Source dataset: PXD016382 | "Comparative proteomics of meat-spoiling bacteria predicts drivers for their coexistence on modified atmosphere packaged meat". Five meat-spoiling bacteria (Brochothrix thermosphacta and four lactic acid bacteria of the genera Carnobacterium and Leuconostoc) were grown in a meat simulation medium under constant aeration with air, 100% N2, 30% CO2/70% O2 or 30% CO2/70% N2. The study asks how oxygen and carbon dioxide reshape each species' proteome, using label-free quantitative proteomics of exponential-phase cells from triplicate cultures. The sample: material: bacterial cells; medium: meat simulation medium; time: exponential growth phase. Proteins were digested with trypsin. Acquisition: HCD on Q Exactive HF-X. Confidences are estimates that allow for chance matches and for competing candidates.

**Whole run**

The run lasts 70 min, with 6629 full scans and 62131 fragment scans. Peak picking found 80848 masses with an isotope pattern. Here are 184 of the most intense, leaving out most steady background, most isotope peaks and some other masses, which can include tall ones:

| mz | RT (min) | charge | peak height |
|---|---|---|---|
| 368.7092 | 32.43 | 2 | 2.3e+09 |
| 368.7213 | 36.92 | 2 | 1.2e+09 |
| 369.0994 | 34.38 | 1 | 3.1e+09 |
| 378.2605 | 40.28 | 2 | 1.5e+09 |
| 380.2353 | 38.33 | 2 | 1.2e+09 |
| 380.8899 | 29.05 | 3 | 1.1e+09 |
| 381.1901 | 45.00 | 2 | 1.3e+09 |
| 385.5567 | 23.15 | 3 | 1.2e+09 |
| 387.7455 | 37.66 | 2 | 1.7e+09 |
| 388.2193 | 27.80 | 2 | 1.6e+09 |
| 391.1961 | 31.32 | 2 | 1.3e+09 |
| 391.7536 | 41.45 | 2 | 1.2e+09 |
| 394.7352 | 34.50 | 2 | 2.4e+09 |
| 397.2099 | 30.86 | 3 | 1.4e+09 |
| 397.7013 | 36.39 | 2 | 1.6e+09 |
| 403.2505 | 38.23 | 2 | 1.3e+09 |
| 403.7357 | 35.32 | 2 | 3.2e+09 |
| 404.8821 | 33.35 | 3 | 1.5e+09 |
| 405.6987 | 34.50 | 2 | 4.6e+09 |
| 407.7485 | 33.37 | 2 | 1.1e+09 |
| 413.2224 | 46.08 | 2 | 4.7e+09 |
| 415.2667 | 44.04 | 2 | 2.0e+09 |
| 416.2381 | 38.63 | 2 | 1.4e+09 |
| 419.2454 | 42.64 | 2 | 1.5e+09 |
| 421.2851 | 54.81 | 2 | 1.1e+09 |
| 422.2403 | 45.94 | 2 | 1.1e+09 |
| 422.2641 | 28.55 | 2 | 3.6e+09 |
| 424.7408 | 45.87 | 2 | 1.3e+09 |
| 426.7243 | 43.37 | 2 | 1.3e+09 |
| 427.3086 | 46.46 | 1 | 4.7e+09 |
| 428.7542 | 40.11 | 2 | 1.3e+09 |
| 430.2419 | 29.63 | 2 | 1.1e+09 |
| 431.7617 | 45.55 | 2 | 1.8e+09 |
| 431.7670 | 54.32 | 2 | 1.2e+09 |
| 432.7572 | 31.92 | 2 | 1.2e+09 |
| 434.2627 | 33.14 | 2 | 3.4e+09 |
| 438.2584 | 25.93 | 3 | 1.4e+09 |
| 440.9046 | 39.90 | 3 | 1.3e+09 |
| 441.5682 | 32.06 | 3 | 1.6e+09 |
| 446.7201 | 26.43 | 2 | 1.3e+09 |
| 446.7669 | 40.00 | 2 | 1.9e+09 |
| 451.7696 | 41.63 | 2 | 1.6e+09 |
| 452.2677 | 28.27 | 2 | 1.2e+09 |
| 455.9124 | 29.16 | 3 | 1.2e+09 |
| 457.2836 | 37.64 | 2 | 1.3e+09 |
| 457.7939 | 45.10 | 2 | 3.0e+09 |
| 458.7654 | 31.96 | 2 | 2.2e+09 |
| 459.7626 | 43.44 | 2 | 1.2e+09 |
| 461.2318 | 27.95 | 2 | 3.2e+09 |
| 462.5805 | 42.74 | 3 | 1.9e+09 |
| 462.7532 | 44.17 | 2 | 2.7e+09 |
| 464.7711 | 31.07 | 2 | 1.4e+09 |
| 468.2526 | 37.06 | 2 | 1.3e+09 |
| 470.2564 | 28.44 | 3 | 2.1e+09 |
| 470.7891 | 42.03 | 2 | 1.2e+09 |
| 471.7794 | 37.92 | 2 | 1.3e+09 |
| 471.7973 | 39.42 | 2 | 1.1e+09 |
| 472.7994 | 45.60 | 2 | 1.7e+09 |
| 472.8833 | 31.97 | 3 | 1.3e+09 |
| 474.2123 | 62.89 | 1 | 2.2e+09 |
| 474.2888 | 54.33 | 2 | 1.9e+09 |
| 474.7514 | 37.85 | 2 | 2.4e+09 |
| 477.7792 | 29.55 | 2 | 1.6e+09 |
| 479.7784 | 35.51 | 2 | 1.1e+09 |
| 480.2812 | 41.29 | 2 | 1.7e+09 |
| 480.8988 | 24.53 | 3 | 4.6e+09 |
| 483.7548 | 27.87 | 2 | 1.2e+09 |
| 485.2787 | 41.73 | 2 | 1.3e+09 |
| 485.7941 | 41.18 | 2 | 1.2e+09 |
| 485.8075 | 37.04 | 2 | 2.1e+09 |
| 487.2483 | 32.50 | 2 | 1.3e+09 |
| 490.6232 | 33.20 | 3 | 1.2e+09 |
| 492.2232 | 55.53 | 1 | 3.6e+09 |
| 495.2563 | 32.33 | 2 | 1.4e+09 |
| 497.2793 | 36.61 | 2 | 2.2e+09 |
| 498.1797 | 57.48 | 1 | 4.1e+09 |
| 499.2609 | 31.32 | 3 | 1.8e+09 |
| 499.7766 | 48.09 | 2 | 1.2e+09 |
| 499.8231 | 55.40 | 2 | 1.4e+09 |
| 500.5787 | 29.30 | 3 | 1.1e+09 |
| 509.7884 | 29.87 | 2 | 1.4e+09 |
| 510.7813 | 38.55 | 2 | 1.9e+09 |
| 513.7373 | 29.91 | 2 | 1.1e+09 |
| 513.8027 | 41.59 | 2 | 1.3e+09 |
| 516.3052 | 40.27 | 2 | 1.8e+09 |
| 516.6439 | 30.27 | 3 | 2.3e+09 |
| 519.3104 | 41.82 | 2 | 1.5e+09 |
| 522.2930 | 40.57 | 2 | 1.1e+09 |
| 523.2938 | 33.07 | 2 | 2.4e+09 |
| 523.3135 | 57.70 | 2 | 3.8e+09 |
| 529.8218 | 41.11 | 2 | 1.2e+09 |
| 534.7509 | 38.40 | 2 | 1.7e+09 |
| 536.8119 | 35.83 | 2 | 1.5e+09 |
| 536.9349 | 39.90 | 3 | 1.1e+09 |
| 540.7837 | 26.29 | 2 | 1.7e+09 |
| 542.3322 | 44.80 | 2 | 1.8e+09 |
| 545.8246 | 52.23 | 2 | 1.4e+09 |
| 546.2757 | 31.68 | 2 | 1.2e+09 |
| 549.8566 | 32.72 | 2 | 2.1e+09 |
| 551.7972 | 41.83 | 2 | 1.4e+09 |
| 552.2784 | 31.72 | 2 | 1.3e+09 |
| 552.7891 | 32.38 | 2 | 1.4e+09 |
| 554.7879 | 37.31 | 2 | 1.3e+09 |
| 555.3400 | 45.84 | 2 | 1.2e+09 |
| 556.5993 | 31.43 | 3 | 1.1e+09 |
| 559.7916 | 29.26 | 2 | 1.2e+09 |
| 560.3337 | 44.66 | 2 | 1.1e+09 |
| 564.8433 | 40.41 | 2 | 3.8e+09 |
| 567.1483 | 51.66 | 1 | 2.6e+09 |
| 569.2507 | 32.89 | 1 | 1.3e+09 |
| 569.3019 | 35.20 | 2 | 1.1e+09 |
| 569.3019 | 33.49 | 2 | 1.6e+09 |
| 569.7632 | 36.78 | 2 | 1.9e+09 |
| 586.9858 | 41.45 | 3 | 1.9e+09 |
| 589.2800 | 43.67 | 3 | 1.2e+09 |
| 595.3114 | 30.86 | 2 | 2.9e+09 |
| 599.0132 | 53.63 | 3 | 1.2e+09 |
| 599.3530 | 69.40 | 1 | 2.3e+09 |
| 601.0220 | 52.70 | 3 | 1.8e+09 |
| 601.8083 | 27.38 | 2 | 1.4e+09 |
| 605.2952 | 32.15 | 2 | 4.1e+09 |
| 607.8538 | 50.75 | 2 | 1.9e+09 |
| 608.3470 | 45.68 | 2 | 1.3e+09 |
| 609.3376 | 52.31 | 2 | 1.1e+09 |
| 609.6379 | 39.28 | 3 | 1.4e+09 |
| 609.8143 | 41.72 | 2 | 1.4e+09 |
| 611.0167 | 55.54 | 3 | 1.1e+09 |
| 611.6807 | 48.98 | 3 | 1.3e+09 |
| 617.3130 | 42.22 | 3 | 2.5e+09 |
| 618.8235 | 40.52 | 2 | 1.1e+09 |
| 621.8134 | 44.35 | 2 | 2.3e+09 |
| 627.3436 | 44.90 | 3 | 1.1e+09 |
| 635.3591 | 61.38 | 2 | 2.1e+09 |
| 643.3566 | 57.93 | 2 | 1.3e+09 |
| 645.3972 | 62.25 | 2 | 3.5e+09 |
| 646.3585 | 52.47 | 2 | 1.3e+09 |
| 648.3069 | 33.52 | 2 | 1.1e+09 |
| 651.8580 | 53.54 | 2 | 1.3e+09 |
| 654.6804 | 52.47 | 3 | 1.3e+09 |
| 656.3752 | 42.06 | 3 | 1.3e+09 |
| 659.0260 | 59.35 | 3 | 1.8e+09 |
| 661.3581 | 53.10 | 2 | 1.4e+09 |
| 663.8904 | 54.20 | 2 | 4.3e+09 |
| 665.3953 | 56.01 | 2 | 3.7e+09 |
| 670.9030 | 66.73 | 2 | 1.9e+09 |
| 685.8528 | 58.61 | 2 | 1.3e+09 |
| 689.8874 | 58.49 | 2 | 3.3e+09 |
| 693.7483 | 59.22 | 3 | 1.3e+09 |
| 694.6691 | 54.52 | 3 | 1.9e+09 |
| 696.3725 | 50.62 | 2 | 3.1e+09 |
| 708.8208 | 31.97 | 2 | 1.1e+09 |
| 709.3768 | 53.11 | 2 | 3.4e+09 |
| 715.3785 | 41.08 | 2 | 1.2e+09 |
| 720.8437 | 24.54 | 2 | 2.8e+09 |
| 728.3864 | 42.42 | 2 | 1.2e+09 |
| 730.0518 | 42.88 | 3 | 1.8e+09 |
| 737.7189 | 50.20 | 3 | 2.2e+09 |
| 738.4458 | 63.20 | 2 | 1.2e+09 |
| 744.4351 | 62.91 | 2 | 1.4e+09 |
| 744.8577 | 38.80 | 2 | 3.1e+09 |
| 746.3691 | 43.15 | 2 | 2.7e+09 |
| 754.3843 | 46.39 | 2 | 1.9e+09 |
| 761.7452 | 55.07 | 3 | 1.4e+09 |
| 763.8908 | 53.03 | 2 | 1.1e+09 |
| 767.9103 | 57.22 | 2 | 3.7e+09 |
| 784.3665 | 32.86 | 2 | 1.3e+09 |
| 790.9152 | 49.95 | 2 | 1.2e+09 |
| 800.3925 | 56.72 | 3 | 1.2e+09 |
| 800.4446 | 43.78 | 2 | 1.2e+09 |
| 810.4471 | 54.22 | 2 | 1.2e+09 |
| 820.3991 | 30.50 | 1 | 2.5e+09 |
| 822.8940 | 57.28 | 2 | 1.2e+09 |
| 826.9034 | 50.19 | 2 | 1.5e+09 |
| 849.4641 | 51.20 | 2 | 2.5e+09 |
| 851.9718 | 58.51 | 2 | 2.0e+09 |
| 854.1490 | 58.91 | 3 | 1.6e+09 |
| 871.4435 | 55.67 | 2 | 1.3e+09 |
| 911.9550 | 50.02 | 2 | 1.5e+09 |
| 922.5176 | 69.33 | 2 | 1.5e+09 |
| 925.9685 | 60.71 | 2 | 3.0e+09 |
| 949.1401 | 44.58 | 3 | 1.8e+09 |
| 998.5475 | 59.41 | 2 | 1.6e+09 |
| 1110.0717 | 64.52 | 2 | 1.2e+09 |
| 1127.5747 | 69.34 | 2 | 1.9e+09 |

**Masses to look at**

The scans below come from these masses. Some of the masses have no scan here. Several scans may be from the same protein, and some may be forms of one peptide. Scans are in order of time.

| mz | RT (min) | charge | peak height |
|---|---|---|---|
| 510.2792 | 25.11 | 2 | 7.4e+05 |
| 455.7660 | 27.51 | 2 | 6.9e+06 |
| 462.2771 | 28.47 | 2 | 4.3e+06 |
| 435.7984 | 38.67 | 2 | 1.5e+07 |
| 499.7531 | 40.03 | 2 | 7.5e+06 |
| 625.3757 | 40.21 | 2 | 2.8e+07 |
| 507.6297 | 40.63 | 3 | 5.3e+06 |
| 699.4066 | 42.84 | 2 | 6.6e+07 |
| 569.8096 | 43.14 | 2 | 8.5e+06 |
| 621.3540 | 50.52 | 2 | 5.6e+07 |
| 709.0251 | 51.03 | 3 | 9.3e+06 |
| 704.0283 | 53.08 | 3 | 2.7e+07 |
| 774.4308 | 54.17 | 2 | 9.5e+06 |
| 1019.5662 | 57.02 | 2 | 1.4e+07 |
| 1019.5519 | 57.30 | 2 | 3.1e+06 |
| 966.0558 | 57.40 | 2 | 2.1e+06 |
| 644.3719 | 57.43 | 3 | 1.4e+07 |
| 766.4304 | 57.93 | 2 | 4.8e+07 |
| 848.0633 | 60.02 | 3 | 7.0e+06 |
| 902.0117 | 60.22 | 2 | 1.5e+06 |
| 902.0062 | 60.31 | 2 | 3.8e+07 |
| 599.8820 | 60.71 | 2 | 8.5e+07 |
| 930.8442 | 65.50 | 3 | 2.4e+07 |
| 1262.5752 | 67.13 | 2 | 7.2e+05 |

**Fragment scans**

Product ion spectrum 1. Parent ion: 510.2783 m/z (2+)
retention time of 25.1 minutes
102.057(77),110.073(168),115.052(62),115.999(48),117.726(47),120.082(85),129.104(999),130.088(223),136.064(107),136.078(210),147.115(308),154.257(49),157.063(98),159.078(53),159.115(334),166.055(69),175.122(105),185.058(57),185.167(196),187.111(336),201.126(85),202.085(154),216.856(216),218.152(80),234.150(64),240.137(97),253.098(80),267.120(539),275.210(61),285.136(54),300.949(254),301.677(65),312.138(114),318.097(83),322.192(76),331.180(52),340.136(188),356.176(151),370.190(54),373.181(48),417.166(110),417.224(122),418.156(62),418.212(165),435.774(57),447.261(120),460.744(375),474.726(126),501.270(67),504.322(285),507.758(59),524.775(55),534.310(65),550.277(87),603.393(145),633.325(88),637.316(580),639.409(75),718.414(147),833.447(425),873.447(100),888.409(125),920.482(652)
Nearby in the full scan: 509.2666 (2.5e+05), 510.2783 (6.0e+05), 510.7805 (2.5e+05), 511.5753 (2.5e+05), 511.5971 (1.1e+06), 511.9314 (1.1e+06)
Peak identities: no assignments
Potential peptides: not identified

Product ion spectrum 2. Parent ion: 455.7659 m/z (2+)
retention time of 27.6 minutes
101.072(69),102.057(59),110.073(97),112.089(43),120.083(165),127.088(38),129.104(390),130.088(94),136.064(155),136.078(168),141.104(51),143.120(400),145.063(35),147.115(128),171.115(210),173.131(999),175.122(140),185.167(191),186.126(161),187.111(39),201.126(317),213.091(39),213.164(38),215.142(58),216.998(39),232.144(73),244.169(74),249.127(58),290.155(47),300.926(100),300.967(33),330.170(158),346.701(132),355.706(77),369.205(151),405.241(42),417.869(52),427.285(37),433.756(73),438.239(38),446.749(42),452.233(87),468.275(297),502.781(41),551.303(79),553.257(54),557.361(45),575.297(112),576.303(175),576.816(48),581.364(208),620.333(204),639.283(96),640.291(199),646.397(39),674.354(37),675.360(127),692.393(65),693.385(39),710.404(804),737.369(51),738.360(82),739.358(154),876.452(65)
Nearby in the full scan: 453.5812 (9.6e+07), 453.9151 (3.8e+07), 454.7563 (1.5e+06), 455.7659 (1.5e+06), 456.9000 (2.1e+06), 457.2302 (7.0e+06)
Peak identities:
ion	m/z
y1 +R	175.122
y2 +G	232.144
y3 +H	369.205
y4 +V	468.275
y5 +I	581.364
y6 +E	710.404
y6^2	355.706
y7^2 +V	405.241
b2 +TV	201.126
b3 +E	330.170
y6-18	692.393
y6-18^2	346.701
a2	173.131
int(IV-28)	185.167
int(IV)	213.164
imm E	102.057
imm H	110.073
imm R-17	112.089
Potential peptides:
1. TVEIVHGR - 0.99
Protein: 4-hydroxy-tetrahydrodipicolinate synthase (dapA, A0AAW9JYF3)

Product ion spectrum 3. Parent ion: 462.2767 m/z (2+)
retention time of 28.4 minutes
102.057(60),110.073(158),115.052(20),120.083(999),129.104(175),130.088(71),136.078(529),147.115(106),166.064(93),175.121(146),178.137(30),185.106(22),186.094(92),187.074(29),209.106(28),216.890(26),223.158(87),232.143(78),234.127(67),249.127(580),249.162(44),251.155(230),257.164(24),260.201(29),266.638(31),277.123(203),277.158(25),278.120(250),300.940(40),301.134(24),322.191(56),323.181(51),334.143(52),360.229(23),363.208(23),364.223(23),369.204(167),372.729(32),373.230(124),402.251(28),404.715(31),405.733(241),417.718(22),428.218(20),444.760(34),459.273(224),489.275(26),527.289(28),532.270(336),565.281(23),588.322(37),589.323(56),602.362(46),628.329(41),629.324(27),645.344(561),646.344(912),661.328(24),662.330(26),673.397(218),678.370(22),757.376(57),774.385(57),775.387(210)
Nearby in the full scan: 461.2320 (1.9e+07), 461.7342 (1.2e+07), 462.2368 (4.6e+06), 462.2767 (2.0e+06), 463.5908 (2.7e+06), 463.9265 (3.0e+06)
Peak identities:
ion	m/z
y1 +K	147.115
y3 +NV	360.229
y4 +E	489.275
y5 +I	602.362
y6 +A	673.397
y7^2 +H	405.733
b2 +LH	251.155
b3 +A	322.191
b6 +IEN	678.370
y1-18	129.104
y1-17	130.088
a2	223.158
imm E	102.057
imm H	110.073
Potential peptides:
1. LHAIENVK - 0.99
Protein: Flagellar protein FlbD (RAK27_05110, A0AAW9K453)
Likely co-fragmented peptide: FEGEGGAVR, charge 2, m/z 461.23; its peaks: y1 175.121, b2 277.123, b3 334.143, y4 402.251, y5 459.273, y6 588.322, y7 645.344, y8 774.385

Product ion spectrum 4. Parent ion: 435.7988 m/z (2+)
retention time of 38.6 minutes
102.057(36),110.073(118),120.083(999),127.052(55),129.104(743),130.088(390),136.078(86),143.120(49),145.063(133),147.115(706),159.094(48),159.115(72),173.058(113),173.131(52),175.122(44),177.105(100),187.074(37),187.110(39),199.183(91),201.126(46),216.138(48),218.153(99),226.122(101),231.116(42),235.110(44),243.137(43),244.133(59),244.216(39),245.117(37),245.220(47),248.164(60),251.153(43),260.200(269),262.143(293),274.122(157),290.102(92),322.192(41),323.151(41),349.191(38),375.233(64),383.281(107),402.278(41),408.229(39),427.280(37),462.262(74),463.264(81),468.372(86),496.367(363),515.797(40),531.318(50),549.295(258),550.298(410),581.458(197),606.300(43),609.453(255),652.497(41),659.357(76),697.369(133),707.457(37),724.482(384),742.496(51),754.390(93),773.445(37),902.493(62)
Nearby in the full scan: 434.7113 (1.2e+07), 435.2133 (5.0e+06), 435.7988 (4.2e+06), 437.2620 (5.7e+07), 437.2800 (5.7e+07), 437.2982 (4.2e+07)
Peak identities:
ion	m/z
y1 +K	147.115
y2 +D	262.143
y3 +I	375.233
b3 +RLI	383.281
b4 +I	496.367
b5 +I	609.453
b6 +D	724.482
y1-18	129.104
y1-17	130.088
y2-18	244.133
y2-17	245.117
b6-17	707.457
a4	468.372
a5	581.458
prec-17^2	427.280
Potential peptides:
1. RLIIIDK - 0.98
Protein: PH domain-containing protein (RAK27_10645, A0AAW9K052)
Likely co-fragmented peptide: VSSKEEIEALAK, charge 3, m/z 435.25; its peaks: b2 187.110, y2 218.153, y4 402.278, y5 531.318, y7 773.445, y8 902.493

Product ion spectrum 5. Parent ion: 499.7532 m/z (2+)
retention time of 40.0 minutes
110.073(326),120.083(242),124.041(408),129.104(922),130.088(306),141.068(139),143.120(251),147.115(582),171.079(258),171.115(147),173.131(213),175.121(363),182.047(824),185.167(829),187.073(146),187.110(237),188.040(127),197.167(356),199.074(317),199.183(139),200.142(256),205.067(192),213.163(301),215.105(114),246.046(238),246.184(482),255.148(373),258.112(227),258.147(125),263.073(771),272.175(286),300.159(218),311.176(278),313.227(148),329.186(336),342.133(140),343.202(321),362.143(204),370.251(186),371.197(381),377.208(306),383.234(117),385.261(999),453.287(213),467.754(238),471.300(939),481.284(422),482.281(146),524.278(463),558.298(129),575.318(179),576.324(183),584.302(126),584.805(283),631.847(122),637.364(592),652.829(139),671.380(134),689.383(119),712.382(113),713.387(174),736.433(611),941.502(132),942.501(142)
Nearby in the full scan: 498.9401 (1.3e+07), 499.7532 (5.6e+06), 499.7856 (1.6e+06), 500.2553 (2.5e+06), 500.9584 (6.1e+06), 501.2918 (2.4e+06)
Peak identities:
ion	m/z
y1 +K	147.115
y3 +TE	377.208
y4 +F	524.278
y5 +I	637.364
y6 +V	736.433
b2 +DM(+15.99)	263.073
b3 +V	362.143
y1-18	129.104
y1-17	130.088
y2-18	258.147
b2-64	199.074
b5-64	558.298
prec-64^2	467.754
imm F	120.083
Potential peptides:
1. DM(+15.99)VIFTEK - 0.99
Protein: PH domain-containing protein (RAK27_10645, A0AAW9K052)

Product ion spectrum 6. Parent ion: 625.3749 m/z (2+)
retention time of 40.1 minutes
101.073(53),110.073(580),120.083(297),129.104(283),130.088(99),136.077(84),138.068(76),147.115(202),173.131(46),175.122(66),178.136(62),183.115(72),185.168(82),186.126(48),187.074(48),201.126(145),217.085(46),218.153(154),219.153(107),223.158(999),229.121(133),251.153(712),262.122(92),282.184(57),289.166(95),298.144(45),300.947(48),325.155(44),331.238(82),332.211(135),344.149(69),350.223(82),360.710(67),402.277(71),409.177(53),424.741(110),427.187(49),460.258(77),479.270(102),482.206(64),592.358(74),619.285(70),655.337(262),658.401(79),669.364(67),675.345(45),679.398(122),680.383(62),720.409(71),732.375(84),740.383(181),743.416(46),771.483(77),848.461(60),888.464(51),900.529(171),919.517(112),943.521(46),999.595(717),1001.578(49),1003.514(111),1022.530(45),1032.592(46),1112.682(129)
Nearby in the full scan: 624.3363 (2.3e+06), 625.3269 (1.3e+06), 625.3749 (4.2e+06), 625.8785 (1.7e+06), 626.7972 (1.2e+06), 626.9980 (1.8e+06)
Peak identities:
ion	m/z
y1 +K	147.115
y2 +A	218.153
y3 +L	331.238
y4 +A	402.277
y6 +QQ	658.401
y7 +I	771.483
y8 +E	900.529
y9 +V	999.595
y10 +I	1112.682
b2 +HI	251.153
b3 +V	350.223
b4 +E	479.270
b5 +I	592.358
b6 +Q	720.409
b6^2	360.710
b7 +Q	848.461
b7^2	424.741
b8 +A	919.517
b8^2	460.258
b9 +L	1032.592
y1-18	129.104
y1-17	130.088
y2-17	201.126
b3-18	332.211
a2	223.158
int(VE)	229.121
imm Q	101.073
imm H	110.073
Potential peptides:
1. HIVEIQQALAK - 0.99
Protein: PH domain-containing protein (RAK27_10645, A0AAW9K052)

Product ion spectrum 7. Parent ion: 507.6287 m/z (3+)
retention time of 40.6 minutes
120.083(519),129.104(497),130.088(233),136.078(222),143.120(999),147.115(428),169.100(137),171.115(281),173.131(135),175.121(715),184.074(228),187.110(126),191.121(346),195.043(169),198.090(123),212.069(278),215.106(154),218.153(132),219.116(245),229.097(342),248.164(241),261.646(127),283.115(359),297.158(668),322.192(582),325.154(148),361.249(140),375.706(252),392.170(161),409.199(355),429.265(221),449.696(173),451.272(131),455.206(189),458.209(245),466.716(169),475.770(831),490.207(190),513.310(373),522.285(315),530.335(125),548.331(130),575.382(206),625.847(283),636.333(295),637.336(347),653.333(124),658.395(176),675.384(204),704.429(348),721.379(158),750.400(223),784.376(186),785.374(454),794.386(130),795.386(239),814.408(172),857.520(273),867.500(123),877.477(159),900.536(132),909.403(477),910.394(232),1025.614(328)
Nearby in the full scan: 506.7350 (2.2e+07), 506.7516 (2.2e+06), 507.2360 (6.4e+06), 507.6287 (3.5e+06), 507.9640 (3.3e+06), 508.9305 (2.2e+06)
Against scan 6, this peptide measures about 271.13 Da heavier. Shared peaks include scan 6's y1, y2, y6 and y8. Shifted by that mass: that scan's b2 to 522.285 (b4 here), b4 to 750.400 (b6 here).
Peak identities:
ion	m/z
y1 +K	147.115
y2 +A	218.153
y5 +QAL	530.335
y6 +Q	658.395
y8 +EI	900.536
b3 +DRH	409.199
b4 +I	522.285
b4^2	261.646
b6 +VE	750.400
b6^2	375.706
y1-18	129.104
y1-17	130.088
y5-17	513.310
y10-17^2	548.331
b3-17	392.170
Potential peptides:
1. DRHIVEIQQALAK - 0.99
Protein: PH domain-containing protein (RAK27_10645, A0AAW9K052)

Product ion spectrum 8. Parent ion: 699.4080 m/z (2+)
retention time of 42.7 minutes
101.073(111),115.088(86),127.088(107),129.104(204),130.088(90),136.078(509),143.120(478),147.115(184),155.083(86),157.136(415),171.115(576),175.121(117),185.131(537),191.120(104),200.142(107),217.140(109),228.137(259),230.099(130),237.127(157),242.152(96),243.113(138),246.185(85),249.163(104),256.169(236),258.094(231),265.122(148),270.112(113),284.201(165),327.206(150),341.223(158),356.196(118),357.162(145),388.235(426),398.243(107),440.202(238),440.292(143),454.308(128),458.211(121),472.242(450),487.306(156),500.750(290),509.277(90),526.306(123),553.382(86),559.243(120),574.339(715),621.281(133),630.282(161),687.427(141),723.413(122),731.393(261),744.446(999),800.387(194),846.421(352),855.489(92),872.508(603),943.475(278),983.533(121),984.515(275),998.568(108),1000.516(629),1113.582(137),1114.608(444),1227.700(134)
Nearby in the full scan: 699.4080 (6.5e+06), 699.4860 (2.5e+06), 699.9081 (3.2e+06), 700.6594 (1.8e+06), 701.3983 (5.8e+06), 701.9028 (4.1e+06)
Peak identities:
ion	m/z
y1 +R	175.121
y4 +GGV	388.235
y5 +V	487.306
y6 +S	574.339
y7 +I	687.427
y8 +G	744.446
y9 +Q	872.508
y11 +NQ	1114.608
y12 +L	1227.700
b2 +AV	171.115
b3 +L	284.201
b4 +N	398.243
b5 +Q	526.306
y10-17	983.533
b5-17	509.277
a2	143.120
int(VLN)	327.206
int(LNQ)	356.196
imm Q	101.073
Potential peptides:
1. AVLNQQGISVGGVR - 0.99
Protein: 4-hydroxy-tetrahydrodipicolinate synthase (dapA, A0AAW9JYF3)

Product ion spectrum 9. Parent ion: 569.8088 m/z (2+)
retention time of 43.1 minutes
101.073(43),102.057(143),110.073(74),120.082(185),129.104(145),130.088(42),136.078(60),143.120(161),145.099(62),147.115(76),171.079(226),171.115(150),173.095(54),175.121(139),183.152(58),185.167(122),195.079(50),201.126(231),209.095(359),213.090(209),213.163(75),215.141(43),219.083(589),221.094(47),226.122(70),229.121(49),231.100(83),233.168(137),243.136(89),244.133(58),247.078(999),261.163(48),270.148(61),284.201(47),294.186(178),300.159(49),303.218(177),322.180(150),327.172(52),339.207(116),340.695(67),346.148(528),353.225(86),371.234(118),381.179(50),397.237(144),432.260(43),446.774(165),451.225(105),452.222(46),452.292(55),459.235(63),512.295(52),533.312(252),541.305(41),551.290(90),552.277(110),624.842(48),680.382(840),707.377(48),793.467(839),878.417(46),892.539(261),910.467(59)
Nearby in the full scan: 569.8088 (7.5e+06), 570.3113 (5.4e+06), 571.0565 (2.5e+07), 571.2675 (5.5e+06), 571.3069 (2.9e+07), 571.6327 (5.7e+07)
Peak identities:
ion	m/z
y1 +R	175.121
y2 +K	303.218
y3 +E	432.260
y4 +T	533.312
y5 +F	680.382
y5^2	340.695
y6 +I	793.467
y6^2	397.237
y7 +V	892.539
y7^2	446.774
y8^2 +M	512.295
b2 +DM	247.078
b3 +V	346.148
b4 +I	459.235
a2	219.083
int(VI-28)	185.167
int(TE-18)	213.090
int(VI)	213.163
int(TE)	231.100
int(IF-28)	233.168
int(IF)	261.163
imm E	102.057
imm F	120.082
Potential peptides:
1. DMVIFTEKR - 0.99
Protein: PH domain-containing protein (RAK27_10645, A0AAW9K052)

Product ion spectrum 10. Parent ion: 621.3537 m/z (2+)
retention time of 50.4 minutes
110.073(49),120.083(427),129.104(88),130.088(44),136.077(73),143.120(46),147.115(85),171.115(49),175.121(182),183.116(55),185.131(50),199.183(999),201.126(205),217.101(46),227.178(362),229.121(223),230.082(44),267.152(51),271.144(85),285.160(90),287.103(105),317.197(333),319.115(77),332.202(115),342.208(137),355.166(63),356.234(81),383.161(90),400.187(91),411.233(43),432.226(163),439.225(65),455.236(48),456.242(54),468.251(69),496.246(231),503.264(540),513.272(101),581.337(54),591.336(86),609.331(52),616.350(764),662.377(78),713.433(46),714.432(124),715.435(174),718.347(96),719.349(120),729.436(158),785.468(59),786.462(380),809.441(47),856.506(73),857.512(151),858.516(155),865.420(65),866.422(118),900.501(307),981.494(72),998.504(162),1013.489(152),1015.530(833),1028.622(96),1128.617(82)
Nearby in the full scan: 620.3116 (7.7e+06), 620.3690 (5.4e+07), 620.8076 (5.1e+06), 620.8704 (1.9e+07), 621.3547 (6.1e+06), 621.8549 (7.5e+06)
Peak identities:
ion	m/z
y1 +R	175.121
y3 +AA	317.197
y4 +D	432.226
y5 +A	503.264
y6 +L	616.350
y7 +L	729.436
y8 +G	786.462
y9 +N	900.501
y10 +D	1015.530
y11 +L	1128.617
b2 +LL	227.178
b3 +D	342.208
b5 +NG	513.272
y10-17	998.504
b4-17	439.225
b5-17	496.246
b6-17	609.331
a2	199.183
int(GL-28)	143.120
int(GL)	171.115
int(LA)	185.131
int(LD-28)	201.126
int(LD)	229.121
int(DN)	230.082
int(NGL)	285.160
int(DNG)	287.103
int(LDNG)	400.187
Potential peptides:
1. LLDNGLLADAAR - 0.99
Protein: 4-hydroxy-tetrahydrodipicolinate synthase (dapA, A0AAW9JYF3)

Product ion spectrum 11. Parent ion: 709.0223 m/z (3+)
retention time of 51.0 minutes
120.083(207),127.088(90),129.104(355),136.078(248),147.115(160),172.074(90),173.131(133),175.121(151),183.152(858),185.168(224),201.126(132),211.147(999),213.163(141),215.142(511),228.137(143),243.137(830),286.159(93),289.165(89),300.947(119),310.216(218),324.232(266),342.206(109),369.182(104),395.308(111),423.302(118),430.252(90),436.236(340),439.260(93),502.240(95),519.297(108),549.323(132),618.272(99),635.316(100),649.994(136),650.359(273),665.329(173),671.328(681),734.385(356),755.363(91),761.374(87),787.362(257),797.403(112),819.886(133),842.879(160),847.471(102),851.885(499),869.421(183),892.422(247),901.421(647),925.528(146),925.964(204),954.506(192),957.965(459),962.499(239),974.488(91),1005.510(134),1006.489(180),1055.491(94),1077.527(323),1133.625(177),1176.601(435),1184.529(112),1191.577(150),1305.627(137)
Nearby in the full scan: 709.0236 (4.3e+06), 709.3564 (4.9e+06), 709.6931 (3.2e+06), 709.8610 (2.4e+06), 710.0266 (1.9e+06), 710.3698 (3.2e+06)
Peak identities:
ion	m/z
y1 +R	175.121
y2 +N	289.165
y3 +F	436.236
y4 +I	549.323
y6 +M(+15.99)T	797.403
y8 +EE	1055.491
y12^2	787.362
y13^2 +E	851.885
y14^2 +V	901.421
y15^2 +L	957.965
y16^2 +P	1006.489
y16^3	671.328
b2 +LP	211.147
b3 +L	324.232
b4 +V	423.302
y12-64^2	755.363
y13-64^2	819.886
y13-18^2	842.879
y14-64^2	869.421
y14-18^2	892.422
y15-64^2	925.964
y16-64^2	974.488
a2	183.152
a4	395.308
int(LV-28)	185.168
int(LV)	213.163
int(TI)	215.142
int(PLV)	310.216
int(PLVE)	439.260
int(LVEC(+57.02))	502.240
imm F	120.083
Potential peptides:
1. LPLVEC(+57.02)TKEEEM(+15.99)TIFNR - 0.99
Protein: 4-hydroxy-tetrahydrodipicolinate synthase (dapA, A0AAW9JYF3)
Likely co-fragmented peptide: IEVDNIVMEEVK, charge 2, m/z 709.38; its peaks: y1 147.115, b2 243.137, b3 342.206, y5 635.316, y6 734.385, y7 847.471

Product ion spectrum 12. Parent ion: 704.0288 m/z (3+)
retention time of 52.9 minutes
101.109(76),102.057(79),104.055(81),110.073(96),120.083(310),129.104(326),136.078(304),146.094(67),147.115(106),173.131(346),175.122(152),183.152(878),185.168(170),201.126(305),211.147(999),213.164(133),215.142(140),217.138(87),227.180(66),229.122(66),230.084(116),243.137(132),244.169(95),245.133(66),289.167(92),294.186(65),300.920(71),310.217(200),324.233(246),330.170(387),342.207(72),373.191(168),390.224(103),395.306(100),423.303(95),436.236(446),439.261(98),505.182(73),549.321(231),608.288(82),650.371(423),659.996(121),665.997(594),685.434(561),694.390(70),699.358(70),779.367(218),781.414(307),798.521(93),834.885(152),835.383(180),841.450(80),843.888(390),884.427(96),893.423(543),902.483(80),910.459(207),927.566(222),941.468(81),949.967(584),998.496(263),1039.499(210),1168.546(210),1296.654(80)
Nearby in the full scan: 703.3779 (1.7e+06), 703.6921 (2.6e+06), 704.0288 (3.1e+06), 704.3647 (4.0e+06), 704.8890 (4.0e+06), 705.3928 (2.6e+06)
Peak identities:
ion	m/z
y1 +R	175.122
y2 +N	289.167
y3 +F	436.236
y4 +I	549.321
y5 +T	650.371
y6 +M	781.414
y7 +E	910.459
y8 +E	1039.499
y9 +E	1168.546
y10 +K	1296.654
y12^2 +C(+57.02)T	779.367
y13^2 +E	843.888
y14^2 +V	893.423
y15^2 +L	949.967
y16^2 +P	998.496
y16^3	665.997
b2 +LP	211.147
b3 +L	324.233
b4 +V	423.303
y13-18^2	834.885
y13-17^2	835.383
a2	183.152
a4	395.306
int(LV-28)	185.168
int(VE-28)	201.126
int(LV)	213.164
int(TI)	215.142
int(VE)	229.122
int(PLV)	310.217
int(LVE)	342.207
int(PLVE)	439.261
imm K	101.109
imm E	102.057
imm M	104.055
imm F	120.083
Potential peptides:
1. LPLVEC(+57.02)TKEEEMTIFNR via the M+1 peak - 0.99
Protein: 4-hydroxy-tetrahydrodipicolinate synthase (dapA, A0AAW9JYF3)

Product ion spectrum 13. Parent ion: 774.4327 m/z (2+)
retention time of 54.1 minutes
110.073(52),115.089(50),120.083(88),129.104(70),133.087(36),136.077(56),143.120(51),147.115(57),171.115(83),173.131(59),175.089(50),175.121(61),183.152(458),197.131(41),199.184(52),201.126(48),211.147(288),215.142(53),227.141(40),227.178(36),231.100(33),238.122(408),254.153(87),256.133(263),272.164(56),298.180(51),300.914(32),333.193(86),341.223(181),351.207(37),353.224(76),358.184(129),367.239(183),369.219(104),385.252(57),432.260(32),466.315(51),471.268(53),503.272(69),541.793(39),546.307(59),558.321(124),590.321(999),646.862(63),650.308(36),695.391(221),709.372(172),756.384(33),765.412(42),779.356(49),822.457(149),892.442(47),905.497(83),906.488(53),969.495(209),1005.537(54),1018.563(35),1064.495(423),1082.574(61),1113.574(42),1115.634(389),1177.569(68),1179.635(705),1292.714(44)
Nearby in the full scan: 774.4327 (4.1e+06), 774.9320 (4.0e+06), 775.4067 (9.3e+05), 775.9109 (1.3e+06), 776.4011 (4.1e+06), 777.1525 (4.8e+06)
Peak identities:
ion	m/z
y1 +R	175.121
y3 +SA	333.193
y4 +V	432.260
y5 +N	546.307
y6 +Y	709.372
y7 +I	822.457
y8 +M(+15.99)	969.495
y9 +I	1082.574
y9^2	541.793
y10 +P	1179.635
y10^2	590.321
y11 +L	1292.714
y11^2	646.862
y12^2 +P	695.391
b3 +ASP	256.133
b4 +L	369.219
y8-64	905.497
y10-64	1115.634
y10-64^2	558.321
b3-18	238.122
b4-18	351.207
a4	341.223
int(PL-28)	183.152
int(PL)	211.147
int(SPL)	298.180
int(PIM(+15.99))	358.184
int(LPIM(+15.99))	471.268
imm Y	136.077
Potential peptides:
1. ASPLPIM(+15.99)IYNVSAR - 0.90
Protein: 4-hydroxy-tetrahydrodipicolinate synthase (dapA, A0AAW9JYF3)
Likely co-fragmented peptide: GITVGDLIEM(+15.99)PQMK, charge 2, m/z 774.41; its peaks: y1 147.115, b2 171.115, b3 272.164, y4 503.272, y5 650.308, y6 779.356, y7 892.442, y10 1177.569

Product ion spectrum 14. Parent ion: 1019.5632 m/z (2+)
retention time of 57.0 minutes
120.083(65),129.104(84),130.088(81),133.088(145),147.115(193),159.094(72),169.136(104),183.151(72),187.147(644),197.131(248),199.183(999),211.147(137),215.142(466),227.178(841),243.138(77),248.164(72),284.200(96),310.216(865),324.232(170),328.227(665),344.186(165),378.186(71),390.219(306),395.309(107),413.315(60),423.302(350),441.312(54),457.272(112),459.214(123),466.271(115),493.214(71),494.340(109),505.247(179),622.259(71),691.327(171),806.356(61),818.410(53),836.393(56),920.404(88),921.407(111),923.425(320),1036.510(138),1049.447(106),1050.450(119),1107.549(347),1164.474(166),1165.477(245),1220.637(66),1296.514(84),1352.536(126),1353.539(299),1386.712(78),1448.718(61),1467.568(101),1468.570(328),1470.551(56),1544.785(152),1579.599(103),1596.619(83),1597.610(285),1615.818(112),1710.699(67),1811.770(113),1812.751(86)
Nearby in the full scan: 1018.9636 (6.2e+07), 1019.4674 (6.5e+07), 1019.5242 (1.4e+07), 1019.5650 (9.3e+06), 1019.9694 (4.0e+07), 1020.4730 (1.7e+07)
Peak identities:
ion	m/z
y1 +K	147.115
y2 +T	248.164
y4 +AF	466.271
y13	1386.712
y15 +GT	1544.785
y16 +A	1615.818
b2 +VP	197.131
b3 +I	310.216
b4 +I	423.302
b5 +A	494.340
y1-18	129.104
y1-17	130.088
a2	169.136
a4	395.309
int(PII)	324.232
int(ETI)	344.186
imm F	120.083
Potential peptides:
1. VPIIAGTGSFNTAETIAFTK - 0.90
Protein: 4-hydroxy-tetrahydrodipicolinate synthase (dapA, A0AAW9JYF3)
Likely co-fragmented peptide: IIFSENNIAISTLEDC(+57.02)AK, charge 2, m/z 1019.52; its peaks: b2 227.178, y3 378.186, y4 493.214, y5 622.259, b7 818.410, y7 836.393, y8 923.425, y9 1036.510, y10 1107.549, y11 1220.637, y13 1448.718

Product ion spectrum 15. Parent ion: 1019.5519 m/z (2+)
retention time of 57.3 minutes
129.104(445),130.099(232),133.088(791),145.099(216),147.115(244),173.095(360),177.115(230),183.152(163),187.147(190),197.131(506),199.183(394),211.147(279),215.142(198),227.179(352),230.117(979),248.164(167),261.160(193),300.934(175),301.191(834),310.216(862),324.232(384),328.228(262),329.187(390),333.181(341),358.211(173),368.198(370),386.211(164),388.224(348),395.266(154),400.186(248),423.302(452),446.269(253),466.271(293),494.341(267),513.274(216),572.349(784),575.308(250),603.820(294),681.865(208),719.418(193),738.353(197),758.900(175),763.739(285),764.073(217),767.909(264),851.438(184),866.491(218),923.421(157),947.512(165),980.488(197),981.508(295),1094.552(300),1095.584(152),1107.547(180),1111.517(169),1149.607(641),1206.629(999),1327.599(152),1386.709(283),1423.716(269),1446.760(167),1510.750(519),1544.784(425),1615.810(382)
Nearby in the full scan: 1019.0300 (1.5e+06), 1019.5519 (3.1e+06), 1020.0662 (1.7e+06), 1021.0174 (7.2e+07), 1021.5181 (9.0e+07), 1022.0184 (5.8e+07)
Same precursor as scan 14 and at about the same time. Shared peaks include scan 14's b4, b5, y1, y2, y4, y13, y15 and y16.
Peak identities:
ion	m/z
y1 +K	147.115
y2 +T	248.164
y4 +AF	466.271
y10	1095.584
y13 +GSF	1386.709
y15 +GT	1544.784
y16 +A	1615.810
b2 +VP	197.131
b3 +I	310.216
b4 +I	423.302
b5 +A	494.341
y1-18	129.104
int(AGT)	230.117
int(PII)	324.232
Potential peptides:
1. VPIIAGTGSFNTAETIAFTK - 0.90
Protein: 4-hydroxy-tetrahydrodipicolinate synthase (dapA, A0AAW9JYF3)

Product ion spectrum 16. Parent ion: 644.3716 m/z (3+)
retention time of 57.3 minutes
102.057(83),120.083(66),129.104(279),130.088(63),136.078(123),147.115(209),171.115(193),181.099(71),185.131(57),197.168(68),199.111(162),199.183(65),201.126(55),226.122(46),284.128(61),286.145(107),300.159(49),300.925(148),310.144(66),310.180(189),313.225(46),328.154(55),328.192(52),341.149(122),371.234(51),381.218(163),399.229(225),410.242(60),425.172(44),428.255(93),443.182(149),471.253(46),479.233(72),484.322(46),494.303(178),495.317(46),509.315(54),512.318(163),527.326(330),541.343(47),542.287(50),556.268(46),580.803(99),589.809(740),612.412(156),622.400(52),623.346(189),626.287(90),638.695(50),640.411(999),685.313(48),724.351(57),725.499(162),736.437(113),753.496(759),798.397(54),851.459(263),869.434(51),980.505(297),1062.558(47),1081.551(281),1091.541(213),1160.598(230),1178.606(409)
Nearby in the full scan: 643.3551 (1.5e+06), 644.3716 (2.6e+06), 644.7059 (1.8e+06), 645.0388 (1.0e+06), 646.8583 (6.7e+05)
Peak identities:
ion	m/z
y1 +K	147.115
y2 +Y	310.180
y3 +A	381.218
y4 +L	494.303
y5 +E	623.346
y6 +I	736.437
y7 +D	851.459
y8 +E	980.505
y9 +T	1081.551
y10 +P	1178.606
y10^2	589.809
b3 +KLA	313.225
b4 +D	428.255
b5 +V	527.326
b6 +L	640.411
b7 +L	753.496
y1-18	129.104
y1-17	130.088
y10-18	1160.598
y10-18^2	580.803
b4-18	410.242
b5-18	509.315
b6-18	622.400
a6	612.412
a7	725.499
prec-17^3	638.695
int(PT-28)	171.115
int(PT-18)	181.099
int(LA)	185.131
int(PT)	199.111
int(ADV)	286.145
int(LAD)	300.159
int(PTE-18)	310.144
int(PTE)	328.154
int(DVL)	328.192
int(LADV)	399.229
int(PTED)	443.182
int(DIEL)	471.253
int(PTEDI)	556.268
int(PTEDIE)	685.313
imm E	102.057
imm Y	136.078
Potential peptides:
1. KLADVLLPTEDIELAYK - 0.99
Protein: PH domain-containing protein (RAK27_10645, A0AAW9K052)

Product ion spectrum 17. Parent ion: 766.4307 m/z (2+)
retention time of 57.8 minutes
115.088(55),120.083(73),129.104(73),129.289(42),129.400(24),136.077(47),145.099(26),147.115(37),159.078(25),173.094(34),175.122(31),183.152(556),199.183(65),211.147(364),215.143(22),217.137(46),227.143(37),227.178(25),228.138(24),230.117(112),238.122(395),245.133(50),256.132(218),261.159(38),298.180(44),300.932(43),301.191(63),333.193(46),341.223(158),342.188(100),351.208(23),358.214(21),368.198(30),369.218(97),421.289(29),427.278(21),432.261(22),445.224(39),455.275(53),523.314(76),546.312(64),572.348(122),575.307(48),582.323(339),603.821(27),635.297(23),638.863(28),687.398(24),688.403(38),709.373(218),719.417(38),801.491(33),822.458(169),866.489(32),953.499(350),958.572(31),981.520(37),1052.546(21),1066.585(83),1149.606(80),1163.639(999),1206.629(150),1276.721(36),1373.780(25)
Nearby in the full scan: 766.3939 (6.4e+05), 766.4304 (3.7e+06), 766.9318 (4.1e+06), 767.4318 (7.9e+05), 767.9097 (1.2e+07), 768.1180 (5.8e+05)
Against scan 13, the neutral mass is about 16.00 Da lighter. Shared peaks include scan 13's b3, b4, y1, y3, y4, y5, y6 and y7. Shifted by that mass, divided by the ion's charge: that scan's y8 to 953.499, y9 to 1066.585, y10 to 1163.639, y10^2 to 582.323, y11 to 1276.721.
Peak identities:
ion	m/z
y1 +R	175.122
y3 +SA	333.193
y4 +V	432.261
y5 +N	546.312
y6 +Y	709.373
y7 +I	822.458
y8 +M	953.499
y9 +I	1066.585
y10 +P	1163.639
y10^2	582.323
y11 +L	1276.721
y11^2	638.863
y12 +P	1373.780
y12^2	687.398
b2 +AS	159.078
b3 +P	256.132
b4 +L	369.218
b3-18	238.122
b4-18	351.208
a3	228.138
a4	341.223
int(PL-28)	183.152
int(PL)	211.147
int(IM)	245.133
int(SPL)	298.180
int(PIM)	342.188
int(PLPI)	421.289
int(LPIM)	455.275
imm Y	136.077
Potential peptides:
1. ASPLPIMIYNVSAR - 0.99
Protein: 4-hydroxy-tetrahydrodipicolinate synthase (dapA, A0AAW9JYF3)

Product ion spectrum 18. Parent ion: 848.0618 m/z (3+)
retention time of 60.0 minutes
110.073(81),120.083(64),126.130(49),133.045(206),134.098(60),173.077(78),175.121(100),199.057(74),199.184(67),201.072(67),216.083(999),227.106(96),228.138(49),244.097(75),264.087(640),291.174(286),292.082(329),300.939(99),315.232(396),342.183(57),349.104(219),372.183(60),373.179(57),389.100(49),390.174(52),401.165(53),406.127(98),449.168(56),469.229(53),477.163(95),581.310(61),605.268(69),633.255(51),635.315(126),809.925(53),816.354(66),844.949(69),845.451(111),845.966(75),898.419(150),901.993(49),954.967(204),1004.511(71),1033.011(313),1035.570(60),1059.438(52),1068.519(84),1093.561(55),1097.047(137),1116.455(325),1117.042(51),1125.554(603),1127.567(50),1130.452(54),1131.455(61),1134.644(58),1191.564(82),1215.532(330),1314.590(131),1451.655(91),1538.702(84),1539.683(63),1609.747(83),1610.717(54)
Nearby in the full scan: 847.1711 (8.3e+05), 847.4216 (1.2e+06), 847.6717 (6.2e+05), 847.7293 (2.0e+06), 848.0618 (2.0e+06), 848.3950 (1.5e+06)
Peak identities:
ion	m/z
y1 +R	175.121
y3 +MY	469.229
y6 +MSE	816.354
y8 +NE	1059.438
y9 +G	1116.455
y10 +V	1215.532
y11 +V	1314.590
y12 +H	1451.655
y13 +S	1538.702
y14 +A	1609.747
y16^2 +SV	898.419
y17^2 +I	954.967
y18^2 +V	1004.511
y19^2 +G	1033.011
y20^2 +A	1068.519
y21^2 +G	1097.047
y22^2 +G	1125.554
b2 +C(+57.02)M	292.082
b3 +G	349.104
b4 +G	406.127
b5 +A	477.163
b7 +GV	633.255
y22-17^2	1117.042
a1	133.045
a2	264.087
a5	449.168
int(AGV)	228.138
int(NE)	244.097
imm H	110.073
Potential peptides:
1. C(+57.02)MGGAGVISVASHVVGNEMSEMYR via the M+1 peak - 0.99
Protein: 4-hydroxy-tetrahydrodipicolinate synthase (dapA, A0AAW9JYF3)

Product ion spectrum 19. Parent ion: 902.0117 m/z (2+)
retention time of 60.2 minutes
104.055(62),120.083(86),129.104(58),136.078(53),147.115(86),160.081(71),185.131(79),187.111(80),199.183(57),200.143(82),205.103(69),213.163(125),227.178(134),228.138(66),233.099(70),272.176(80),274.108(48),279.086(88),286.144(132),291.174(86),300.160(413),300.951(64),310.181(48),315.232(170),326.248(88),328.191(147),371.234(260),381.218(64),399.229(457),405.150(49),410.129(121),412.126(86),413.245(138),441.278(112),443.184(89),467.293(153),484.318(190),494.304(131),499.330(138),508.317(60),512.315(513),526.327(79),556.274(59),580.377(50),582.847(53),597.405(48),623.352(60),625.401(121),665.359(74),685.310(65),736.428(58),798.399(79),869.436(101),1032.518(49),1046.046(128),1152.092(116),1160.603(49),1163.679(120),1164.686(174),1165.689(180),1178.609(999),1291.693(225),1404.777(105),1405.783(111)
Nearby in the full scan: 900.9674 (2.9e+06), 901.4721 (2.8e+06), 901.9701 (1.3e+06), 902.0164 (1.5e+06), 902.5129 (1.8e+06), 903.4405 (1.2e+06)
Against scan 16, this peptide measures about 128.08 Da lighter. Recurring here: scan 16's y1, y2, y3, y4, y5, y6 and y10. Moved by the same mass: that scan's b6 to 512.315 (b5 here), b7 to 625.401 (b6 here).
Peak identities:
ion	m/z
y1 +K	147.115
y2 +Y	310.181
y3 +A	381.218
y4 +L	494.304
y5 +E	623.352
y6 +I	736.428
y10	1178.609
y11 +L	1291.693
y12 +L	1404.777
b2 +LA	185.131
b3 +D	300.160
b4 +V	399.229
b5 +L	512.315
b6 +L	625.401
y1-18	129.104
y10-18	1160.603
a4	371.234
a5	484.318
a6	597.405
int(LL-28)	199.183
int(VL)	213.163
int(LL)	227.178
int(ADV)	286.144
int(VLL)	326.248
int(DVL)	328.191
int(DVLL)	441.278
int(PTED)	443.184
int(PTEDIE)	685.310
imm Y	136.078
y12+i	1405.783
Potential peptides:
1. LADVLLPTEDIELAYK - 0.90
Protein: PH domain-containing protein (RAK27_10645, A0AAW9K052)

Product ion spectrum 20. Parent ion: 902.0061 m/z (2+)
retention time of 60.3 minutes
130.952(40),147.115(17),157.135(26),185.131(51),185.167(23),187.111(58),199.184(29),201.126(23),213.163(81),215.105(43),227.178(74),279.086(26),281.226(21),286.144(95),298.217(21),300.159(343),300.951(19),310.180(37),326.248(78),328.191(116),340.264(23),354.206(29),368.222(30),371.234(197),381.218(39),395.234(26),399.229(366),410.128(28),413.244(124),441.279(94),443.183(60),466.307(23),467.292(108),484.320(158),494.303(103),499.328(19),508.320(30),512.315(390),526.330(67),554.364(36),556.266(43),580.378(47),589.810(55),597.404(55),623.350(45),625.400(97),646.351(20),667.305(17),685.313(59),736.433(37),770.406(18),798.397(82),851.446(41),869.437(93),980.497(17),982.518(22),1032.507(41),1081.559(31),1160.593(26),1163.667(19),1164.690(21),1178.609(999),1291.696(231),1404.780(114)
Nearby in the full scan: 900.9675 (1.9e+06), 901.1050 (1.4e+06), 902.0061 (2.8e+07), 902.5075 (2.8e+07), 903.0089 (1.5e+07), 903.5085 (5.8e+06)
Same precursor as scan 19 and at about the same time. The peaks in common include that scan's y2, y3, y4, y5, y6, y10, y11 and y12.
Peak identities:
ion	m/z
y1 +K	147.115
y2 +Y	310.180
y3 +A	381.218
y4 +L	494.303
y5 +E	623.350
y6 +I	736.433
y9 +TED	1081.559
y10 +P	1178.609
y10^2	589.810
y11 +L	1291.696
y11^2	646.351
y12 +L	1404.780
b2 +LA	185.131
b3 +D	300.159
b4 +V	399.229
b5 +L	512.315
b6 +L	625.400
y10-18	1160.593
a2	157.135
a4	371.234
a5	484.320
a6	597.404
int(VL-28)	185.167
int(DV-28)	187.111
int(LL-28)	199.184
int(VL)	213.163
int(DV)	215.105
int(LL)	227.178
int(ADV)	286.144
int(VLL)	326.248
int(DVL)	328.191
int(DVLL)	441.279
int(PTED)	443.183
int(PTEDI)	556.266
int(PTEDIE)	685.313
Potential peptides:
1. LADVLLPTEDIELAYK - 0.99
Protein: PH domain-containing protein (RAK27_10645, A0AAW9K052)

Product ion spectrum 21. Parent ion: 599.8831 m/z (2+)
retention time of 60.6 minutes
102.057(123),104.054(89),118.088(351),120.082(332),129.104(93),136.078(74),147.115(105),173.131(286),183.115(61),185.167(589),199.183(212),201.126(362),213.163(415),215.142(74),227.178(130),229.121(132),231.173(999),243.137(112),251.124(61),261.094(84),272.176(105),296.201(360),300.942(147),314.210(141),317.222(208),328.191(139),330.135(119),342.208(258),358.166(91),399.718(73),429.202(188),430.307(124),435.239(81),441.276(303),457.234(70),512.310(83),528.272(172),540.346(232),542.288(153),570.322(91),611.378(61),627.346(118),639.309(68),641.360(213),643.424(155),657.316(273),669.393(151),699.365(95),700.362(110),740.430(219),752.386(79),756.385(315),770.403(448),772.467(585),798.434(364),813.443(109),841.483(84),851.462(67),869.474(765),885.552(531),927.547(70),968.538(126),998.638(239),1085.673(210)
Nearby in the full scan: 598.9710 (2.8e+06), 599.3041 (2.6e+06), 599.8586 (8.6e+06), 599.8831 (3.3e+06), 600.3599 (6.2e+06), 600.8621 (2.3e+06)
Peak identities:
ion	m/z
y1 +K	147.115
y3 +GI	317.222
y4 +I	430.307
y6 +NV	643.424
y7 +E	772.467
y8 +L	885.552
y9 +L	998.638
y10 +S	1085.673
b2 +LS	201.126
b3 +L	314.210
y1-18	129.104
b2-18	183.115
b3-18	296.201
a2	173.131
imm E	102.057
Potential peptides:
1. LSLLENVIGIK - 0.99
Protein: 4-hydroxy-tetrahydrodipicolinate synthase (dapA, A0AAW9JYF3)

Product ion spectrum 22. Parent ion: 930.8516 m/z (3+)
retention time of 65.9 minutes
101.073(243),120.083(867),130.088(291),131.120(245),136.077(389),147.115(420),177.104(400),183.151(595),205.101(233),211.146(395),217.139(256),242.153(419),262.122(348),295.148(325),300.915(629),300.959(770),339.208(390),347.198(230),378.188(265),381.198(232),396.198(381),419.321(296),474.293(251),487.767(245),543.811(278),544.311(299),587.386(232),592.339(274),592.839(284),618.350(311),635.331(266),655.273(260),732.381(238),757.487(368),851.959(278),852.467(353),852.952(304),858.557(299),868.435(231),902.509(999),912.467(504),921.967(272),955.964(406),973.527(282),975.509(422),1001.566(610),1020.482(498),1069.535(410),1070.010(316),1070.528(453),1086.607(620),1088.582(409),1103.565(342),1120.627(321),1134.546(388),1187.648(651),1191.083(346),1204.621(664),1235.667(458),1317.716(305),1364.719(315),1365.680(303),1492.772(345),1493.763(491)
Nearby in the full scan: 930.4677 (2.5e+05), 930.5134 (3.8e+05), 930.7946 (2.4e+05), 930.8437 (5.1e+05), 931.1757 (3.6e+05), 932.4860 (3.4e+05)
Peak identities: no assignments
Potential peptides: unassigned

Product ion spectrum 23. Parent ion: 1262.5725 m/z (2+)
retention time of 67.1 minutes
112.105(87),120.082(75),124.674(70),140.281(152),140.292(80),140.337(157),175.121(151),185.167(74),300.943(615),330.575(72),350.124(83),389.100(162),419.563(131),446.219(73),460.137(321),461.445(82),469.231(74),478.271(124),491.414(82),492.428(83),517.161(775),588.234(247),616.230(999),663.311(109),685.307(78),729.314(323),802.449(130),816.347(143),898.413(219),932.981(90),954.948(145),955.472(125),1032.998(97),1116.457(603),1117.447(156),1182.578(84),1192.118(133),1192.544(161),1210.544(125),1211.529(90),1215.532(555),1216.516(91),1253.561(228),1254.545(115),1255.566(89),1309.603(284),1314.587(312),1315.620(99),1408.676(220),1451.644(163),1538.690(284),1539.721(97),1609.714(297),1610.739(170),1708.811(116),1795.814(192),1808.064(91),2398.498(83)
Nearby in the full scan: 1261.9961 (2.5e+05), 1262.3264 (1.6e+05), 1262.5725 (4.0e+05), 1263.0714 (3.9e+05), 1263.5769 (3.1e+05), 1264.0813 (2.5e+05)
Peak identities:
ion	m/z
y1 +R	175.121
y3 +MY	469.231
y5 +SE	685.307
y9	1116.457
y10 +V	1215.532
y11 +V	1314.587
y12 +H	1451.644
y13 +S	1538.690
y14 +A	1609.714
y16 +SV	1795.814
y16^2	898.413
y17^2 +I	954.948
y19^2 +GV	1032.998
b4	389.100
b5 +A	460.137
b6 +G	517.161
b7 +V	616.230
b8 +I	729.314
b9 +S	816.347
b13	1210.544
b14 +V	1309.603
b15 +V	1408.676
b18 +GNE	1708.811
y23-17^2	1182.578
b13-18	1192.544
a7	588.234
prec-18^2	1253.561
Potential peptides:
1. C(+39.99)MGGAGVISVASHVVGNEMSEMYR - 0.70
Protein: 4-hydroxy-tetrahydrodipicolinate synthase (dapA, A0AAW9JYF3), if the peptide is right

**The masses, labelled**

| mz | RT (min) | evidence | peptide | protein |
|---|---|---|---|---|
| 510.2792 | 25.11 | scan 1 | unknown | - |
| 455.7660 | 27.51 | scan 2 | TVEIVHGR | dapA |
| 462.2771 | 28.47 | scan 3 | LHAIENVK | Flagellar protein FlbD (A0AAW9K453) |
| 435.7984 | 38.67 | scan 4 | RLIIIDK | PH domain-containing protein (A0AAW9K052) |
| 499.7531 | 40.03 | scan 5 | DM(+15.99)VIFTEK | PH domain-containing protein (A0AAW9K052) |
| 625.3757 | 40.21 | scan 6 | HIVEIQQALAK | PH domain-containing protein (A0AAW9K052) |
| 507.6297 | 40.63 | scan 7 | DRHIVEIQQALAK | PH domain-containing protein (A0AAW9K052) |
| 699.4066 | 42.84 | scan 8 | AVLNQQGISVGGVR | dapA |
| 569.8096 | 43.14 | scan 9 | DMVIFTEKR | PH domain-containing protein (A0AAW9K052) |
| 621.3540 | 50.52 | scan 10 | LLDNGLLADAAR | dapA |
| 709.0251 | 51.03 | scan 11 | LPLVEC(+57.02)TKEEEM(+15.99)TIFNR | dapA |
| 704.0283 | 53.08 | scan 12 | LPLVEC(+57.02)TKEEEMTIFNR via the M+1 peak | dapA |
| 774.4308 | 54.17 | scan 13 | ASPLPIM(+15.99)IYNVSAR | dapA |
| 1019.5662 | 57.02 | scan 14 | VPIIAGTGSFNTAETIAFTK | dapA |
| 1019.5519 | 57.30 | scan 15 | VPIIAGTGSFNTAETIAFTK | dapA |
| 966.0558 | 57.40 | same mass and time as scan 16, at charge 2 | KLADVLLPTEDIELAYK | PH domain-containing protein (A0AAW9K052) |
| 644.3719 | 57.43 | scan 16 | KLADVLLPTEDIELAYK | PH domain-containing protein (A0AAW9K052) |
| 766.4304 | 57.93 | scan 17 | ASPLPIMIYNVSAR | dapA |
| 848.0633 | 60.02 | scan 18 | C(+57.02)MGGAGVISVASHVVGNEMSEMYR via the M+1 peak | dapA |
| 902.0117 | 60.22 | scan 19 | LADVLLPTEDIELAYK | PH domain-containing protein (A0AAW9K052) |
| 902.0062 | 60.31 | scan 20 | LADVLLPTEDIELAYK | PH domain-containing protein (A0AAW9K052) |
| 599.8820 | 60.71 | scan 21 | LSLLENVIGIK | dapA |
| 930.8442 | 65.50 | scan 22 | unknown | - |
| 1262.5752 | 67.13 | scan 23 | C(+39.99)MGGAGVISVASHVVGNEMSEMYR (uncertain) | dapA, if the peptide is right |

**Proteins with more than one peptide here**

- Scans 2, 8, 10, 11, 12, 13, 14, 15, 17, 18 and 21: 8 peptides of 4-hydroxy-tetrahydrodipicolinate synthase (dapA, A0AAW9JYF3). These scans cover residues 66-93, 129-142, 155-165, 199-234 and 257-287 of its 292 residues. Scan 23 may belong here too.
- Scans 4, 5, 6, 7, 9, 16, 19 and 20: 7 peptides of PH domain-containing protein (RAK27_10645, A0AAW9K052). These scans cover residues 22-38, 42-56 and 110-122 of its 125 residues.